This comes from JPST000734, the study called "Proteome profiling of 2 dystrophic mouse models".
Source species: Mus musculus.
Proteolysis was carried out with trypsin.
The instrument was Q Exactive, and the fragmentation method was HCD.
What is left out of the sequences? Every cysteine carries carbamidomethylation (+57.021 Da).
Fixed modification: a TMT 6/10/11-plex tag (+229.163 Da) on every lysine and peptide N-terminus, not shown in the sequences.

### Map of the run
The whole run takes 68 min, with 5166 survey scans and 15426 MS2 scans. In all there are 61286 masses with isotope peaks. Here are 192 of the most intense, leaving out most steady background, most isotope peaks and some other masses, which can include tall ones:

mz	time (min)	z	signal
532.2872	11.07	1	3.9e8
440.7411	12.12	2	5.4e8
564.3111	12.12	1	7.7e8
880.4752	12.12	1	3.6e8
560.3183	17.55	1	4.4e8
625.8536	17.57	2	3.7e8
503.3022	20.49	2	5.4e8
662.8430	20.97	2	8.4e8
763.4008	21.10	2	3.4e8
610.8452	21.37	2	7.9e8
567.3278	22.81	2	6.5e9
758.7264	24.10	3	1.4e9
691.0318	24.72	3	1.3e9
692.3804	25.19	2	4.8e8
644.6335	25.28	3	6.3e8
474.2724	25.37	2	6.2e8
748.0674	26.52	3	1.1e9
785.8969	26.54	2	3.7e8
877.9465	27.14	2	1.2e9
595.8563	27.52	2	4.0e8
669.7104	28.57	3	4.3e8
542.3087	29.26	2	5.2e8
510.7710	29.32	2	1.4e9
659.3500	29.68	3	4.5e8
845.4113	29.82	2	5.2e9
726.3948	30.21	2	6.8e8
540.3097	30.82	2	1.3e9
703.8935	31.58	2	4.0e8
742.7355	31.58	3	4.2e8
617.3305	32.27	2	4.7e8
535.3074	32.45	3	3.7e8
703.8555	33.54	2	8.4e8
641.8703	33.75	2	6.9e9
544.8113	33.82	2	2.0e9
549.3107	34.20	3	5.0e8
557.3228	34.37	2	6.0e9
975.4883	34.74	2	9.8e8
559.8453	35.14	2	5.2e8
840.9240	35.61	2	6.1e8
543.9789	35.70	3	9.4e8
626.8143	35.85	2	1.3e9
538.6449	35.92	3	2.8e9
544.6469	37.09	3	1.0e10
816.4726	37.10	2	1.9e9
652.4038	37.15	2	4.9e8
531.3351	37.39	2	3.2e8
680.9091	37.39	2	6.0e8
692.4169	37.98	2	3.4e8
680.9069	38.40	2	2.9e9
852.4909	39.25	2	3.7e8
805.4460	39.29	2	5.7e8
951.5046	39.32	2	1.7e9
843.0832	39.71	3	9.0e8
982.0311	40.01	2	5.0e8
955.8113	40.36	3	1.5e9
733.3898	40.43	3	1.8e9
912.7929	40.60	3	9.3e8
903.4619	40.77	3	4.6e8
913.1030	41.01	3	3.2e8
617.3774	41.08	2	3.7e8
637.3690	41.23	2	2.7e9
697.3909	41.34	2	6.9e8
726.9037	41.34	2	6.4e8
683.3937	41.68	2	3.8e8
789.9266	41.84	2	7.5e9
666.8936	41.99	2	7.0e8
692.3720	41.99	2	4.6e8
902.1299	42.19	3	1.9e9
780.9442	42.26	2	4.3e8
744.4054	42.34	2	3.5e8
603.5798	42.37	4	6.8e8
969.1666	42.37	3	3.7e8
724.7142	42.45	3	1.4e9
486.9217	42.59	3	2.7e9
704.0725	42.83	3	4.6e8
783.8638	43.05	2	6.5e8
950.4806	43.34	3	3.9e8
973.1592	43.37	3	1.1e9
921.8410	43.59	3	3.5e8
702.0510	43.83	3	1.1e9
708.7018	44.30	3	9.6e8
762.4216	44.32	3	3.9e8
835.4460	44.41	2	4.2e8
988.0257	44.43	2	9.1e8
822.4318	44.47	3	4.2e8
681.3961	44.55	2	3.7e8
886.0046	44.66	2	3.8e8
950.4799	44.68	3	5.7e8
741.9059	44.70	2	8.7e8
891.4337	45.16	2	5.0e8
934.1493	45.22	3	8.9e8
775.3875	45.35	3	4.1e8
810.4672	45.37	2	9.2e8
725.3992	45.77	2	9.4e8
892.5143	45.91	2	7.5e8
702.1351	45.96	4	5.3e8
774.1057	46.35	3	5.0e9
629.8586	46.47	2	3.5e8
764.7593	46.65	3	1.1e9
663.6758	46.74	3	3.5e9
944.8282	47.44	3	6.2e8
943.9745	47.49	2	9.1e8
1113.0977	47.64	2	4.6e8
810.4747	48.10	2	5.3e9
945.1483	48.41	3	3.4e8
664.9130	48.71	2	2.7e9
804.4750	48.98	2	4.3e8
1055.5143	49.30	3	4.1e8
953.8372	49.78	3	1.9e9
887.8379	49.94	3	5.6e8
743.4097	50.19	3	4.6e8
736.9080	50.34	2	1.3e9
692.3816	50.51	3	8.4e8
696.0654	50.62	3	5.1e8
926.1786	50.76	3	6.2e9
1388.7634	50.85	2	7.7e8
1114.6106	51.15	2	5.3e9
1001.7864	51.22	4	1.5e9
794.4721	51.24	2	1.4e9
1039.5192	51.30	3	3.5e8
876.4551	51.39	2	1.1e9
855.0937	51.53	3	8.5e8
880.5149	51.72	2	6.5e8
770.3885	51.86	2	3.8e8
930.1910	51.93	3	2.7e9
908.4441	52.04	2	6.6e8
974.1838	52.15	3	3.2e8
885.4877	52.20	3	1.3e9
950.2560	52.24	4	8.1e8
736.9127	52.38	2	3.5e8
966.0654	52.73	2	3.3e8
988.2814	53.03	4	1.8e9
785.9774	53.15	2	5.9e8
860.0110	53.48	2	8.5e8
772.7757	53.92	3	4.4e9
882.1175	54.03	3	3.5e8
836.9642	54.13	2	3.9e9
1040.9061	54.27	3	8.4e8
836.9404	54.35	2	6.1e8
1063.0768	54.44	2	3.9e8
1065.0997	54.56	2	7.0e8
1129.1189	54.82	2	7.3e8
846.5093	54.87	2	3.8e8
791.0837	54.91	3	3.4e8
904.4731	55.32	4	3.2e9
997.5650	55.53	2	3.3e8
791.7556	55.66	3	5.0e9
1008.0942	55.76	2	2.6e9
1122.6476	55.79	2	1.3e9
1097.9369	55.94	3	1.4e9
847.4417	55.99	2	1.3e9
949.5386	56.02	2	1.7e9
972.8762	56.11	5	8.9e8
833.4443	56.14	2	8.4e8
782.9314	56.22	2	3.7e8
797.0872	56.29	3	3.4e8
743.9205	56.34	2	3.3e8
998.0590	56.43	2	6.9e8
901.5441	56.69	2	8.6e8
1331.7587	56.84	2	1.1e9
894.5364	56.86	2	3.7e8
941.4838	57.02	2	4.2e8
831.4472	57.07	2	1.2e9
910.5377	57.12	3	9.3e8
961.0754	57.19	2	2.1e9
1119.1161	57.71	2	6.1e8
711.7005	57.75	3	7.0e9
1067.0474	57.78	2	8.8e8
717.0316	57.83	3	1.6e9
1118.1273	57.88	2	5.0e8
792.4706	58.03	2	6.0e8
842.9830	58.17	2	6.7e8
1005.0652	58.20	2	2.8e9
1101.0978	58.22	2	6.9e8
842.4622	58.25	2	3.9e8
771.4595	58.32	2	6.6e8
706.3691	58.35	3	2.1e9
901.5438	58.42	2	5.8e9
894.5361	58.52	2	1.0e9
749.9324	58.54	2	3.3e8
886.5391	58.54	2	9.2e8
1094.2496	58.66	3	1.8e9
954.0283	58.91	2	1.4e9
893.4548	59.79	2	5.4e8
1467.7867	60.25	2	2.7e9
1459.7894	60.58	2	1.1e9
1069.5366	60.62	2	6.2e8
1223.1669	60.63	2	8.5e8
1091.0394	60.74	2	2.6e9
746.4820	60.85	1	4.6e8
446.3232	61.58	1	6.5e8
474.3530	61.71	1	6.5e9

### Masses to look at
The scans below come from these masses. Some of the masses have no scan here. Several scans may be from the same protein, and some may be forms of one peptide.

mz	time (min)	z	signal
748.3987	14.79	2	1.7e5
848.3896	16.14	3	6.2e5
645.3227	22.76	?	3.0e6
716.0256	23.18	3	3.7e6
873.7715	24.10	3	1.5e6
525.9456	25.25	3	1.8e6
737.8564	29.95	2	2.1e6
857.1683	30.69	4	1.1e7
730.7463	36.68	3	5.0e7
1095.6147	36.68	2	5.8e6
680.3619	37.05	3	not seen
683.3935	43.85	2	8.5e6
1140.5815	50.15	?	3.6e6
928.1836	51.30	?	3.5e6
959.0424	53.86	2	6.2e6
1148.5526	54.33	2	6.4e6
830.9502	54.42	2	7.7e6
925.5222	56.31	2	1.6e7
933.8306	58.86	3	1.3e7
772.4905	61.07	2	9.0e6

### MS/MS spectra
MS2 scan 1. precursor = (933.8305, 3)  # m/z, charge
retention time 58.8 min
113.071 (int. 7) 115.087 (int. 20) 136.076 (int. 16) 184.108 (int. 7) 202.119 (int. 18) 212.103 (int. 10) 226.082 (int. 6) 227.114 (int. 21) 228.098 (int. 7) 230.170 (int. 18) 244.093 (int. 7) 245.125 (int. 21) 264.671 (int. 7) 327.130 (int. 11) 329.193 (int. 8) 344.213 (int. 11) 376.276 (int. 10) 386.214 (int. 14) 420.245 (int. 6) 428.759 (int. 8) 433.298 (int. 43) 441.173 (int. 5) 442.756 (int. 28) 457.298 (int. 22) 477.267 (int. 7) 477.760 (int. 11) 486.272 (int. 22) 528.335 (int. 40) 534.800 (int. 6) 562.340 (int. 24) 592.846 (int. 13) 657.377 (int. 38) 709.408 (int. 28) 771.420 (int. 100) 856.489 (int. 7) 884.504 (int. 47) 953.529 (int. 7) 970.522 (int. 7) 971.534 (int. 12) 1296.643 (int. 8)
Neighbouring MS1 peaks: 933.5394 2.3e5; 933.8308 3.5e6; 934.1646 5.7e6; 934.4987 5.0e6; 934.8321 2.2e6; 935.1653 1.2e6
Assigned peaks: 771.420 b5, 884.504 b6, 433.298 y2, 528.335 b3, 657.377 b4, 709.408 y4, 562.340 y3, 457.298 b2, 230.170 whole tag, 136.076 imm(Y), 971.534 b7, 327.130 internal PND, 344.213 b1, 376.276 y1, 212.103 internal PN, 1296.643 y9, 184.108 internal PN-CO, 244.093 internal EN, 970.522 y6, 953.529 b7-H2O, 226.082 internal EN-H2O, 441.173 internal PNDN
Ranked matches: {"NLAENISRVLYPNDNFFEGK as its M+1 isotope": "possible, 50%", "NLAENISRVLYPN[+0.9840]DNFFEGK": "unlikely, 35%"}
The extra dalton could be deamidation or an isotope peak.
Protein: Glycogen phosphorylase, muscle form (Pygm, Q9WUB3) (or a close relative)

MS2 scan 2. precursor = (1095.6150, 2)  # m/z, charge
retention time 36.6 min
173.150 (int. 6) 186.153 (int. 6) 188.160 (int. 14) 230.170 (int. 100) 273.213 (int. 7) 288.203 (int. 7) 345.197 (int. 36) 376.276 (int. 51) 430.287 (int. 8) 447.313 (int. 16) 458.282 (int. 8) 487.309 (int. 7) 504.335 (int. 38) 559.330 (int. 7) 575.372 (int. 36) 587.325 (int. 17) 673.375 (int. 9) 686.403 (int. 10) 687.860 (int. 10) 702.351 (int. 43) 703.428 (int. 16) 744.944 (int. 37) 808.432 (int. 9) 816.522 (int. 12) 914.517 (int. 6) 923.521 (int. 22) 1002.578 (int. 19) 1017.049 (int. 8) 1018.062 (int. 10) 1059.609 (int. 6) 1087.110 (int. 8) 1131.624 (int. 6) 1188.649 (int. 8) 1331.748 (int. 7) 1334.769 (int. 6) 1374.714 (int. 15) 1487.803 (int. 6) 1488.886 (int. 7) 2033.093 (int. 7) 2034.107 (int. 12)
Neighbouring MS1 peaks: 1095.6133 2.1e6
Assigned peaks: 230.170 whole tag, 376.276 y1, 702.351 b4, 504.335 y3, 744.944 y10^2, 575.372 y4, 345.197 b1, 923.521 y13^2, 1002.578 y8, 587.325 b3, 703.428 y5, 447.313 y2, 1374.714 b8, 816.522 y6, 686.403 y5-NH3, 687.860 b8^2, 808.432 b10^2, 673.375 internal KEGE, 1188.649 b6, 430.287 a2, 458.282 b2, 1087.110 precursor-NH3^2, 559.330 a3, 1488.886 y10, 487.309 y3-NH3, 1059.609 b5, 1131.624 y9, 1487.803 b9, 914.517 y13-H2O^2
Ranked matches: {"DLEDKEGEIQAGAK": "confident, 99%"}
Protein: Cytoplasmic dynein 1 intermediate chain 2 (Dync1i2, O88487)

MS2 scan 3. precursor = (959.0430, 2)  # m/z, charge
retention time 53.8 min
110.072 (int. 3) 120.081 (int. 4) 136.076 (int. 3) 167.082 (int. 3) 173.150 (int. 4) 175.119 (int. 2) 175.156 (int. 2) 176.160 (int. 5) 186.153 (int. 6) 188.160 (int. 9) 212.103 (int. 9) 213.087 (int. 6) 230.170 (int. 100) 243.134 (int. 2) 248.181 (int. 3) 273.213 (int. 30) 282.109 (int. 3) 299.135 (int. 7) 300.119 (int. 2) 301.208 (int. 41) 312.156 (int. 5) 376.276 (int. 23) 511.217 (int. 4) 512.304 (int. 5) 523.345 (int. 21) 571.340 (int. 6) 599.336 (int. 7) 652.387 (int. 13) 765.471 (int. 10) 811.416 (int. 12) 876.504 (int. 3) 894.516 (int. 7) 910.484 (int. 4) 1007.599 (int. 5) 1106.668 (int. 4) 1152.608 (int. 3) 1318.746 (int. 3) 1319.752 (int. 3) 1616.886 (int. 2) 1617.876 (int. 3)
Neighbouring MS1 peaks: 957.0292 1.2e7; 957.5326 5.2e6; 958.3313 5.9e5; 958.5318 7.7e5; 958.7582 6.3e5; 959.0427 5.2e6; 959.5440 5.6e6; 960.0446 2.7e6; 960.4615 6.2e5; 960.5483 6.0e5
Assigned peaks: 230.170 whole tag, 301.208 b1, 273.213 a1, 376.276 y1, 523.345 y2, 652.387 y3, 811.416 b6, 765.471 y4, 212.103 internal PN, 599.336 b4, 894.516 y5, 299.135 internal PNS, 213.087 internal PD, 571.340 a4, 312.156 internal PDV, 512.304 b3, 1007.599 y6, 1106.668 y7, 120.081 imm(F), 511.217 internal PNSPD, 910.484 b7, 1319.752 y9 iso1, 1318.746 y9, 1152.608 b9, 876.504 y5-H2O, 282.109 internal SPD-H2O, 1617.876 y12 iso1, 243.134 internal LE, 300.119 internal SPD, 1616.886 y12
Ranked matches: {"APNSPDVLEIEFK": "confident, 99%"}
Protein: Argininosuccinate synthase (Ass1, P16460)

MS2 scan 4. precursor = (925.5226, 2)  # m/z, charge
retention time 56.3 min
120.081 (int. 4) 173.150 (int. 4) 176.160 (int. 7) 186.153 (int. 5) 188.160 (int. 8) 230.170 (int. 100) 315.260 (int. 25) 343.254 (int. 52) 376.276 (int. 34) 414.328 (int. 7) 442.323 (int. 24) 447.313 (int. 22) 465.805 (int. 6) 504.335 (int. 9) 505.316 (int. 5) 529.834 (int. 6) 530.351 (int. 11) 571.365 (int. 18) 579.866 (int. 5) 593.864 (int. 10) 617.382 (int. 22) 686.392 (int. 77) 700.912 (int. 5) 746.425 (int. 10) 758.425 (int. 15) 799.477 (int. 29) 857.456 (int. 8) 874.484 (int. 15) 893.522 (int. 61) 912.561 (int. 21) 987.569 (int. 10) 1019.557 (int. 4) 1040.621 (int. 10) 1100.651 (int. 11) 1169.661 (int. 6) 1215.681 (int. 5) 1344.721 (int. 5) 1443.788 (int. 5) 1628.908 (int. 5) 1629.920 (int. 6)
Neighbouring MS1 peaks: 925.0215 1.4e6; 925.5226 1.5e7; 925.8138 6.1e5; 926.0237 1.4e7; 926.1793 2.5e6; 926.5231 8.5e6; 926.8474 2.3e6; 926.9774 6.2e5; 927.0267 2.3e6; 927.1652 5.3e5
Assigned peaks: 230.170 whole tag, 686.392 b4, 893.522 precursor-CH4SO^2, 343.254 b1, 376.276 y1, 799.477 b5, 315.260 a1, 442.323 b2, 617.382 y4-CH4SO, 447.313 y2, 912.561 b6, 571.365 b3, 874.484 y6-CH4SO, 1100.651 y8-CH4SO, 530.351 y3-CH4SO, 746.425 y5-CH4SO, 987.569 y7-CH4SO, 1040.621 b7, 414.328 a2, 1169.661 b8, 1215.681 y9-CH4SO, 1443.788 y11-CH4SO, 1344.721 y10-CH4SO
Ranked matches: {"LVEDLIQESM[+15.9949]AK": "confident, 99%"}
Protein: DnaJ homolog subfamily C member 28 (Dnajc28, Q8VCE1)

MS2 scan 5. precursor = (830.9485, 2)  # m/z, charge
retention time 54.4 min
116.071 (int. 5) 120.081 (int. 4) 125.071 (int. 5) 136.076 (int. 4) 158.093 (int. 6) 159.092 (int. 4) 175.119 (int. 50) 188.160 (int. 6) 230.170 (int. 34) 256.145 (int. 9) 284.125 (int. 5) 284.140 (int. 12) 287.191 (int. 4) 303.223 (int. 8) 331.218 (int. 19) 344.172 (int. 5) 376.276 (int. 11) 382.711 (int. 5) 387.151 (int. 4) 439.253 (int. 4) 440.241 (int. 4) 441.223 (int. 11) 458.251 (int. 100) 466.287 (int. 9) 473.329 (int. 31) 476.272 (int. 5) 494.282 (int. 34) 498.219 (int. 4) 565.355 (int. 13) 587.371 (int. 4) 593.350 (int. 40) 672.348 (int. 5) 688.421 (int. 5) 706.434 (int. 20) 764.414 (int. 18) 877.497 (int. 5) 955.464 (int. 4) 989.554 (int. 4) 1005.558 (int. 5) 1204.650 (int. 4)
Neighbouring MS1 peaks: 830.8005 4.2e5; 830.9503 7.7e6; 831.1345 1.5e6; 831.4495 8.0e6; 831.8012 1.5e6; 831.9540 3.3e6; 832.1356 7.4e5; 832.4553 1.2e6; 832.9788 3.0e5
Assigned peaks: 458.251 y3, 175.119 y1, 593.350 b3, 230.170 whole tag, 494.282 b2, 706.434 b4, 331.218 b1, 565.355 a3, 284.140 internal PW, 441.223 y3-NH3, 256.145 internal PW-CO, 466.287 a2, 303.223 a1, 158.093 y1-NH3, 672.348 y5, 284.125 internal PAD, 688.421 b4-H2O, 476.272 b2-H2O, 344.172 y2-NH3, 440.241 y3-H2O, 159.092 imm(W), 955.464 y8, 989.554 b7, 498.219 internal PADVD, 136.076 imm(Y)
Ranked matches: {"TYVLPADVDPWR": "confident, 99%"}
Protein: Heat shock protein beta-2 (Hspb2, Q99PR8)

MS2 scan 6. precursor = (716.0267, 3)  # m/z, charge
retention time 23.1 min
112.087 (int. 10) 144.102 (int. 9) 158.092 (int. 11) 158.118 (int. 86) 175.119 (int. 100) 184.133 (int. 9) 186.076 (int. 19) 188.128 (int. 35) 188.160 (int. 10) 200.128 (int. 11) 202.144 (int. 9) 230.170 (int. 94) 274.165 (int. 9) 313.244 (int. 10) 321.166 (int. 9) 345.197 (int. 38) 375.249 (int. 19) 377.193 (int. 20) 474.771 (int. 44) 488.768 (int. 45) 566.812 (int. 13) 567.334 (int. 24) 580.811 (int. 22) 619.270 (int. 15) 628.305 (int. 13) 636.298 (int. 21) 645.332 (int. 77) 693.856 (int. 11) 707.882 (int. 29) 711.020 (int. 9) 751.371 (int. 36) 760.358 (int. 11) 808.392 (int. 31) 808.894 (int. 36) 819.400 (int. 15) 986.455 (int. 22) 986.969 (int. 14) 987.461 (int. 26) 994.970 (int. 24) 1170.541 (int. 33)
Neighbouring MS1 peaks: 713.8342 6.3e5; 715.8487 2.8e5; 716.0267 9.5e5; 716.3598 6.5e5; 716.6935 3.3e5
Assigned peaks: 175.119 y1, 230.170 whole tag, 645.332 y5, 488.768 b4^2, 345.197 b1, 808.894 b10^2 iso1, 751.371 b9^2, 1170.541 y10, 808.392 b10^2, 987.461 y8 iso1, 580.811 b6^2, 986.455 y8, 619.270 b3, 628.305 y5-NH3, 158.092 y1-NH3, 760.358 y6, 693.856 b8^2, 112.087 imm(R-NH3)
Ranked matches: {"DCNKPSPEDNIQDR": "confident, 99%"}
Protein: Ceruloplasmin (Cp, Q61147)

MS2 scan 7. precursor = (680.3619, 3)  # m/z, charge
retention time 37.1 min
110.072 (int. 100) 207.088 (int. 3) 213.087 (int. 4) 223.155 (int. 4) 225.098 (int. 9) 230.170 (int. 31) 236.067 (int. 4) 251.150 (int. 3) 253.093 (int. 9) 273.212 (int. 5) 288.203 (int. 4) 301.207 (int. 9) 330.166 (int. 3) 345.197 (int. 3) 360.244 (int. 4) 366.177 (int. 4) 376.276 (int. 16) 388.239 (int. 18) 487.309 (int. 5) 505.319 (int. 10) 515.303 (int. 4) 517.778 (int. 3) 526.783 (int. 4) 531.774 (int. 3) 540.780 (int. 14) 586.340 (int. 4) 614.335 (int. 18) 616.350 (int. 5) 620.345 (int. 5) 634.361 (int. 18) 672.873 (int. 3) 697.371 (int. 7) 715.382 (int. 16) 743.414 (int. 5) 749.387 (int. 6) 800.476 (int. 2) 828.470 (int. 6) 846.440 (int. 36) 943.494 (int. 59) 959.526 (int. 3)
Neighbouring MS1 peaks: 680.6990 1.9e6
Assigned peaks: 110.072 imm(H), 943.494 b7, 846.440 y5, 230.170 whole tag, 634.361 y3, 614.335 b4, 388.239 b2, 376.276 y1, 715.382 b5, 540.780 b8^2, 505.319 y2, 253.093 internal DH, 301.207 b1, 225.098 internal DH-CO, 697.371 b5-H2O, 828.470 b6, 749.387 y4, 487.309 y2-H2O, 616.350 y3-H2O, 273.212 a1, 223.155 internal HL-CO, 586.340 a4, 213.087 internal PD, 360.244 a2, 366.177 internal LDH, 251.150 internal HL, 330.166 internal TLD, 959.526 y6, 531.774 b8-H2O^2, 800.476 a6
Ranked matches: {"ASPETLDHLPDEEK": "confident, 99%"}
Protein: Ubiquitin carboxyl-terminal hydrolase 2 (Usp2, O88623)

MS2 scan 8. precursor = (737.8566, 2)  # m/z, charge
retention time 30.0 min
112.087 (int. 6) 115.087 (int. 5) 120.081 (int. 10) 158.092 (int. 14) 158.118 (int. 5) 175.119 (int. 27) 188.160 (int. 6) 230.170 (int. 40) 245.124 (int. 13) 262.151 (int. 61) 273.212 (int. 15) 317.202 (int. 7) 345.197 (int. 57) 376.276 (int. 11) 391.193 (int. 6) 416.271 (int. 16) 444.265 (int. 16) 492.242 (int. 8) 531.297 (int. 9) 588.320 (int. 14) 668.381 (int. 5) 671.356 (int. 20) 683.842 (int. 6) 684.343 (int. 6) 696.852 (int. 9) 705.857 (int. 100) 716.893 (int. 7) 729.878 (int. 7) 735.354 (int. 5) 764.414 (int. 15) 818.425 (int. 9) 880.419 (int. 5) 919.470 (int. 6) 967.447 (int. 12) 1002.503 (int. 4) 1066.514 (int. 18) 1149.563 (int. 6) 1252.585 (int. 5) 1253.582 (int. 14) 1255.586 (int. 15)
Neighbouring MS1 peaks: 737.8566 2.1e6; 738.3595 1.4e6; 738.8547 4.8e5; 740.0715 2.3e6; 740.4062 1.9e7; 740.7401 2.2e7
Assigned peaks: 705.857 precursor-CH4SO^2, 262.151 y2, 345.197 b1, 230.170 whole tag, 175.119 y1, 671.356 b5-CH4SO, 1066.514 b8-H2O, 416.271 a2, 444.265 b2, 588.320 b4, 158.092 y1-NH3, 245.124 y2-NH3, 967.447 y9-CH4SO, 120.081 imm(F), 818.425 b6-CH4SO, 531.297 b3, 492.242 y4, 317.202 a1, 112.087 imm(R-NH3), 919.470 b7-CH4SO, 391.193 y3, 1149.563 b9-CH4SO, 880.419 y8-CH4SO, 735.354 b5
Ranked matches: {"DVSGM[+15.9949]FTTESR": "confident, 99%"}
Protein: Cleavage and polyadenylation specificity factor subunit 1 (Cpsf1, Q9EPU4)

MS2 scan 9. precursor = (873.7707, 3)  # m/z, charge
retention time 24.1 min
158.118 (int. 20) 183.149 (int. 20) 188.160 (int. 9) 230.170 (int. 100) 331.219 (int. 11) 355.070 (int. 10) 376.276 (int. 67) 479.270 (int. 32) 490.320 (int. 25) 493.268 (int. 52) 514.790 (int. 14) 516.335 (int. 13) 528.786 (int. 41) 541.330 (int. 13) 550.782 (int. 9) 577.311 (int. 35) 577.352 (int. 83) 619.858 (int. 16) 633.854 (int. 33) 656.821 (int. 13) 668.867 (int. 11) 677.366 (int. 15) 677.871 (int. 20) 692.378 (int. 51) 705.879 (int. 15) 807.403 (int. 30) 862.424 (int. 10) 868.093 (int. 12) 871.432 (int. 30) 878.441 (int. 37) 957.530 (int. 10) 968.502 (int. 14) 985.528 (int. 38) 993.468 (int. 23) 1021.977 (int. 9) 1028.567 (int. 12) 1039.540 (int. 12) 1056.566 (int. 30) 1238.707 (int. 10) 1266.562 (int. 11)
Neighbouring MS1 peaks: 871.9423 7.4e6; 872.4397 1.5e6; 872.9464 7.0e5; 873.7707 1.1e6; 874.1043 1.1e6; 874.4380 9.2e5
Assigned peaks: 230.170 whole tag, 577.352 y3, 376.276 y1, 493.268 b7^2, 692.378 y4, 528.786 b8^2, 985.528 b7, 878.441 y6, 577.311 b9^2, 633.854 b10^2, 871.432 b15^2, 807.403 y5, 1056.566 b8, 490.320 y2, 993.468 y7, 677.871 b11^2 iso1, 705.879 b12^2, 677.366 b11^2, 968.502 b7-NH3, 541.330 b3-NH3, 868.093 precursor-NH3^3, 1028.567 a8, 1039.540 b8-NH3, 331.219 b1, 1266.562 y10, 957.530 a7, 862.424 b15-H2O^2, 1021.977 b18^2
Ranked matches: {"TARPNSEAPLSGSEDADDSNK": "confident, 99%"}
Protein: Eukaryotic translation initiation factor 5B (Eif5b, Q05D44)

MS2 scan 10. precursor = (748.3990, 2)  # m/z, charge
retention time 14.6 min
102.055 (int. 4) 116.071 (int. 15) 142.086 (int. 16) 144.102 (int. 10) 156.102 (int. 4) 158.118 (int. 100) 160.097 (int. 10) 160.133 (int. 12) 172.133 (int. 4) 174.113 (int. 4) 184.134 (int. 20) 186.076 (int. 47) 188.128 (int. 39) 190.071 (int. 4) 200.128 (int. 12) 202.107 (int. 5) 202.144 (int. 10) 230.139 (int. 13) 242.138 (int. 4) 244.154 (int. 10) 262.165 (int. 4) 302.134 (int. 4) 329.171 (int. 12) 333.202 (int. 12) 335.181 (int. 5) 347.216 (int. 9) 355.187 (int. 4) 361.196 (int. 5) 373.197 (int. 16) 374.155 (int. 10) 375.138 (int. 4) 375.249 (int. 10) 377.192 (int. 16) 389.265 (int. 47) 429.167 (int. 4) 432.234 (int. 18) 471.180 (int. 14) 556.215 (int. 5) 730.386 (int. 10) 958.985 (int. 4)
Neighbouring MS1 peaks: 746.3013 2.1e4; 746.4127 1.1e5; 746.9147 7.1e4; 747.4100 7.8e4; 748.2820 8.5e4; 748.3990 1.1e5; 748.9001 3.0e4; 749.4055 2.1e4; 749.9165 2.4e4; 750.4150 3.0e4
Assigned peaks: none
Ranked matches: unidentified

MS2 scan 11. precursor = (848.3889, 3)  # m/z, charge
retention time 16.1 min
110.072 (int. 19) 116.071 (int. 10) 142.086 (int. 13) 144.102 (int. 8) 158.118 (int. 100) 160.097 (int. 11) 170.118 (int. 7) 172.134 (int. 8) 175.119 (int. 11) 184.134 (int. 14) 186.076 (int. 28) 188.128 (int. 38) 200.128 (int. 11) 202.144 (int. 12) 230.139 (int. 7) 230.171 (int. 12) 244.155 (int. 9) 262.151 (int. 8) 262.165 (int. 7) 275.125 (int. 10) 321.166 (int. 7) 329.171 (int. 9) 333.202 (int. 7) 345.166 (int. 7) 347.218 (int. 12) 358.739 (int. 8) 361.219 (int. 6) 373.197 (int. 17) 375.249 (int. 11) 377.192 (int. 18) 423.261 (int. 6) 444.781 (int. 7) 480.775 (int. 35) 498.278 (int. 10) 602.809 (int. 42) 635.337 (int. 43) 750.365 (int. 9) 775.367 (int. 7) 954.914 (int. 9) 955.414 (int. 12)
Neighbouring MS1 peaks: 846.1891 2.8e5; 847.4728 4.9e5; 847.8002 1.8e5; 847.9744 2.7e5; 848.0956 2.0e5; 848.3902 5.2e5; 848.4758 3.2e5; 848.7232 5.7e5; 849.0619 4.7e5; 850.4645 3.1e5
Assigned peaks: 635.337 y5, 602.809 b6^2, 480.775 b4^2, 110.072 imm(H), 955.414 b12^2 iso1, 230.171 whole tag, 175.119 y1, 498.278 y4, 954.914 b12^2, 750.365 y6, 262.151 y2, 358.739 b2^2, 775.367 b9^2, 361.219 y3, 423.261 b3^2
Ranked matches: {"KEEDEDE[+14.0157]SDEDDHHVSR": "likely, 65%", "KEEDEDESD[+14.0157]EDDHHVSR": "unlikely, 15%", "KEEDEDESDE[+14.0157]DDHHVSR": "unlikely, 5%", "something unlisted": "unlikely, 15%"}
The doubt is over which residue is modified.
Protein: Histidine rich calcium binding protein (Hrc, G5E8J6)

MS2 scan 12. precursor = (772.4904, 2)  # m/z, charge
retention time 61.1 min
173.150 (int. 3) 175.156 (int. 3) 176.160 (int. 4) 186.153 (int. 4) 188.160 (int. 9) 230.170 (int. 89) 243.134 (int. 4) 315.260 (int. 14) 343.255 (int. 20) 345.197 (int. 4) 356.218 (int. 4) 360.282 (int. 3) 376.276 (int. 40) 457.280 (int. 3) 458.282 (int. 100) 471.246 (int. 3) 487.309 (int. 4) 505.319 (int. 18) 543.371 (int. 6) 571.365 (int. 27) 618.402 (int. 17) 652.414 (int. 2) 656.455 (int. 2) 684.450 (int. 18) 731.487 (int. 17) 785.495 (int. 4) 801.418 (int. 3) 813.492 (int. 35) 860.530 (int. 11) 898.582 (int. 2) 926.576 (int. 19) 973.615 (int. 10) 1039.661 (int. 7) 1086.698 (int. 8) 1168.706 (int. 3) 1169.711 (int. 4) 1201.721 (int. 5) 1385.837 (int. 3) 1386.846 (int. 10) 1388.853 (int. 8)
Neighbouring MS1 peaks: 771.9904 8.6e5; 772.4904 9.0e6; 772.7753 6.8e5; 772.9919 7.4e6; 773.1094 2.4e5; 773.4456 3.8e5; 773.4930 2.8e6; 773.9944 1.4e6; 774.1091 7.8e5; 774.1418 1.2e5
Assigned peaks: 458.282 b2, 230.170 whole tag, 376.276 y1, 813.492 b5, 571.365 b3, 343.255 b1, 926.576 b6, 505.319 y2, 684.450 b4, 618.402 y3, 731.487 y4, 315.260 a1, 860.530 y5, 973.615 y6, 1086.698 y7, 1039.661 b7, 543.371 a3, 1201.721 y8, 785.495 a5, 356.218 internal ILE, 243.134 internal LE, 487.309 y6^2, 1169.711 b8 iso1, 471.246 internal DILE, 1168.706 b8, 898.582 a6, 656.455 a4
Ranked matches: {"LDILELLEK": "confident, 99%"}
Protein: Origin recognition complex subunit 4 (Orc4, O88708)

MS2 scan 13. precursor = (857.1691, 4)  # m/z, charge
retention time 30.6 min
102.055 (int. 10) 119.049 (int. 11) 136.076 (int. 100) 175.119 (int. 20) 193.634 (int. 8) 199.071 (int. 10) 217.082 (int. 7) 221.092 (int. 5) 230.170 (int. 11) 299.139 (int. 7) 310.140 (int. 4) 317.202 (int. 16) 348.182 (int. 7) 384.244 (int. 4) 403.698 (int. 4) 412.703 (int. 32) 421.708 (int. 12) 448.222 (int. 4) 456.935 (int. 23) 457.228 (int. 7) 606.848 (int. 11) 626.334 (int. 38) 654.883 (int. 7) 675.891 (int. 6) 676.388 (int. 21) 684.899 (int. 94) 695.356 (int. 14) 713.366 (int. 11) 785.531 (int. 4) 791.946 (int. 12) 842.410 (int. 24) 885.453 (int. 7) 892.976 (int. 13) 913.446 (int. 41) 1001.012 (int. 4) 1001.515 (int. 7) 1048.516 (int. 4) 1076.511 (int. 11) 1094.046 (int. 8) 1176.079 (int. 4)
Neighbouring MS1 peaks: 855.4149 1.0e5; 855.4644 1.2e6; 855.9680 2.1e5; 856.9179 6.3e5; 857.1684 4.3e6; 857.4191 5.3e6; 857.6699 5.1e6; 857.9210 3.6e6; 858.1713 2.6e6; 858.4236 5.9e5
Assigned peaks: 136.076 imm(Y), 684.899 y10^2, 913.446 b7, 626.334 b4, 842.410 b6, 456.935 y10^3, 676.388 y10-NH3^2, 175.119 y1, 317.202 b1, 695.356 b5-H2O, 892.976 y14^2, 791.946 y12^2, 230.170 whole tag, 713.366 b5, 1076.511 b8, 102.055 imm(E), 199.071 internal SE-H2O, 1094.046 y18^2, 217.082 internal SE, 1001.515 y16^2 iso1, 885.453 a7, 675.891 y10-H2O^2, 221.092 internal YG, 310.140 internal PPD, 1001.012 y16^2, 1048.516 a8, 785.531 y4
Ranked matches: {"SPPDSEAYYGETDSDVDGPATQEKPRR": "confident, 99%"}
Protein: Synaptopodin 2-like protein (Synpo2l, Q8BWB1)

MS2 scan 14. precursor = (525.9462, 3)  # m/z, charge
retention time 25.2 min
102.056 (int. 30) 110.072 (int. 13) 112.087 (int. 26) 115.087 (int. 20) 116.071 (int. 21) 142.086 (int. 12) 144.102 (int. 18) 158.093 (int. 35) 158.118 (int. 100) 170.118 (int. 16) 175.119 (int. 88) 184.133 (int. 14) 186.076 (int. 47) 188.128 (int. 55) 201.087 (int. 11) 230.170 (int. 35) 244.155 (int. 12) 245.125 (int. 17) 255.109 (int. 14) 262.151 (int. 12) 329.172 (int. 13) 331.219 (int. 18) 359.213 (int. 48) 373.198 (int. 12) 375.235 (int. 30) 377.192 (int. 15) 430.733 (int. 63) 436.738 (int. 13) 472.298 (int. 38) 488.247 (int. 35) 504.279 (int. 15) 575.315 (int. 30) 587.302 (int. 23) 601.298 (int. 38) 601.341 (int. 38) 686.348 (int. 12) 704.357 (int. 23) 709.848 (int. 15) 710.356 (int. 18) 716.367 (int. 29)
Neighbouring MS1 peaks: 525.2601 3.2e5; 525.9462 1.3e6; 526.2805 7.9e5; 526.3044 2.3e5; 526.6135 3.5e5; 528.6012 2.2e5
Assigned peaks: 175.119 y1, 430.733 y7^2, 359.213 b1, 601.298 b8^2, 472.298 b2, 601.341 b3, 488.247 y8^2, 158.093 y1-NH3, 230.170 whole tag, 575.315 y5, 375.235 y3, 102.056 imm(E), 716.367 b4, 112.087 imm(R-NH3), 704.357 y6, 331.219 a1, 245.125 y2-NH3, 504.279 y4, 436.738 b5^2, 262.151 y2, 686.348 y6-H2O, 201.087 internal EA
Ranked matches: {"ELEDREAELSR": "confident, 99%"}
Protein: MICOS complex subunit Mic25 (Chchd6, Q91VN4)

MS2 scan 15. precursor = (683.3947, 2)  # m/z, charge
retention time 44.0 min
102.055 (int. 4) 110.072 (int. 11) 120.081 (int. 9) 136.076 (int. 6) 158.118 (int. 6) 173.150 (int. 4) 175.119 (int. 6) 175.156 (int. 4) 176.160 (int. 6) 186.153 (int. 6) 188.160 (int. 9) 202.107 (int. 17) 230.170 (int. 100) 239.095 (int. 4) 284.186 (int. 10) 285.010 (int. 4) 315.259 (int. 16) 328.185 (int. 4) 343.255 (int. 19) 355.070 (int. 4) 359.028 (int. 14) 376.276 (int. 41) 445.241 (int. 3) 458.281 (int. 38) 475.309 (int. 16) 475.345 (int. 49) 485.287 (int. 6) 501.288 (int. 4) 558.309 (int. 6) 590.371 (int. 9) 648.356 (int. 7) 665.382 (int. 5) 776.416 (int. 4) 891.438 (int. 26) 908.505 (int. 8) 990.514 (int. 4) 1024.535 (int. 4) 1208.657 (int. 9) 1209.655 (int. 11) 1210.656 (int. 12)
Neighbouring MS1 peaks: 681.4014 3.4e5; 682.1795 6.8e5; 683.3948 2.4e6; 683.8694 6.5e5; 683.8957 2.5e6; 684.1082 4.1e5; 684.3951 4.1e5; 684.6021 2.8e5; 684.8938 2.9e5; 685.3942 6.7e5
Assigned peaks: 230.170 whole tag, 475.345 y2, 376.276 y1, 458.281 b2, 891.438 b5, 343.255 b1, 315.259 a1, 590.371 y3, 908.505 y5, 648.356 b3, 990.514 b6, 776.416 b4
Ranked matches: {"LDW[+3.9949]QDVK": "probable, 90%"}
Protein: Small ribosomal subunit protein uS5m (Mrps5, Q99N87)

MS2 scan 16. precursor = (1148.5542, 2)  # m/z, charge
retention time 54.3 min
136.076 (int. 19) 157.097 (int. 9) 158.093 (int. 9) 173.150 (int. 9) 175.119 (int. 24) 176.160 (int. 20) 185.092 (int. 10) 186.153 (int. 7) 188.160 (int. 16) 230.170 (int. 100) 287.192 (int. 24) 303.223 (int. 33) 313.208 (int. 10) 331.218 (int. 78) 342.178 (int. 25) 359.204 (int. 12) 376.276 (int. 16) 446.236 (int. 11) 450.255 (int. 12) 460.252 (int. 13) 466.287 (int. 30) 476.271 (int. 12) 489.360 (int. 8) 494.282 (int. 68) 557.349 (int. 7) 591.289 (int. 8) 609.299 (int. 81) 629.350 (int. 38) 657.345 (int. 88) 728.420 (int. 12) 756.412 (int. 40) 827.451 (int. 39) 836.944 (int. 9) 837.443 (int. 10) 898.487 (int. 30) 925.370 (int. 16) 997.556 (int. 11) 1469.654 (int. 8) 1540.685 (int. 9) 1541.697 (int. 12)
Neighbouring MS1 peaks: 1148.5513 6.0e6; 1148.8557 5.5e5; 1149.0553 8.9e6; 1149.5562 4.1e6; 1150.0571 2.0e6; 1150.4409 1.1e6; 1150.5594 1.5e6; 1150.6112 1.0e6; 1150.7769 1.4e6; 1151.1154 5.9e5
Assigned peaks: 230.170 whole tag, 657.345 b3, 609.299 y5, 331.218 b1, 494.282 b2, 756.412 b4, 827.451 b5, 629.350 a3, 303.223 a1, 898.487 b6, 466.287 a2, 342.178 y3-NH3, 175.119 y1, 136.076 imm(Y), 925.370 y7-NH3, 359.204 y3, 476.271 b2-H2O, 1541.697 y13 iso1, 728.420 a4, 997.556 b7, 446.236 y4, 185.092 internal SP, 1540.685 y13, 158.093 y1-NH3, 157.097 internal SP-CO, 1469.654 y12, 591.289 y5-H2O
Ranked matches: {"TYYVAAVEVEW[+31.9898]DYSPSR": "probable, 85%", "something unlisted": "unlikely, 15%"}
Protein: Ceruloplasmin (Cp, Q61147)

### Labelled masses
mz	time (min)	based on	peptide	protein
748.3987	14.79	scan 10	no label	-
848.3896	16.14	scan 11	KEEDEDE[+14.0157]SDEDDHHVSR (site uncertain)	Hrc
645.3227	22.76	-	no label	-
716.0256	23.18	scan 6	DCNKPSPEDNIQDR	Cp
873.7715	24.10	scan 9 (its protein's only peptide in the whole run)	TARPNSEAPLSGSEDADDSNK	Eif5b (rests on one peptide)
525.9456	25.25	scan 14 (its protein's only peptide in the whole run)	ELEDREAELSR	Chchd6 (rests on one peptide)
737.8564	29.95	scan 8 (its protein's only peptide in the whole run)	DVSGM[+15.9949]FTTESR	Cpsf1 (rests on one peptide)
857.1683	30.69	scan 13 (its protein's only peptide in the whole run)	SPPDSEAYYGETDSDVDGPATQEKPRR	Synpo2l (rests on one peptide)
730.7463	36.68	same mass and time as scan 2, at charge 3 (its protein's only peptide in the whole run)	DLEDKEGEIQAGAK	Dync1i2 (rests on one peptide)
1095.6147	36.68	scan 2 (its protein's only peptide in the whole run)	DLEDKEGEIQAGAK	Dync1i2 (rests on one peptide)
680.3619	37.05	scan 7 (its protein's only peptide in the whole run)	ASPETLDHLPDEEK	Usp2 (rests on one peptide)
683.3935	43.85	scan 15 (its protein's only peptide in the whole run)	LDW[+3.9949]QDVK	Mrps5 (rests on one peptide)
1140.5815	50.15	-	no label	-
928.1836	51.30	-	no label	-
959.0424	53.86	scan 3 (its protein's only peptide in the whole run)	APNSPDVLEIEFK	Ass1 (rests on one peptide)
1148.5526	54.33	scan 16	TYYVAAVEVEW[+31.9898]DYSPSR	Cp
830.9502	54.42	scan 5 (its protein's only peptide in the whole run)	TYVLPADVDPWR	Hspb2 (rests on one peptide)
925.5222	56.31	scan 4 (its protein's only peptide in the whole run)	LVEDLIQESM[+15.9949]AK	Dnajc28 (rests on one peptide)
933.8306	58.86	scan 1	NLAENISRVLYPNDNFFEGK as its M+1 isotope (uncertain)	Pygm (or a close relative)
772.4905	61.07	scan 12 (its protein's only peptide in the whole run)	LDILELLEK	Orc4 (rests on one peptide)

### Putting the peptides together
- Scans 6 and 16: 2 peptides of Ceruloplasmin (Cp, Q61147). These scans cover residues 355-368 and 728-744 of its 1061 residues.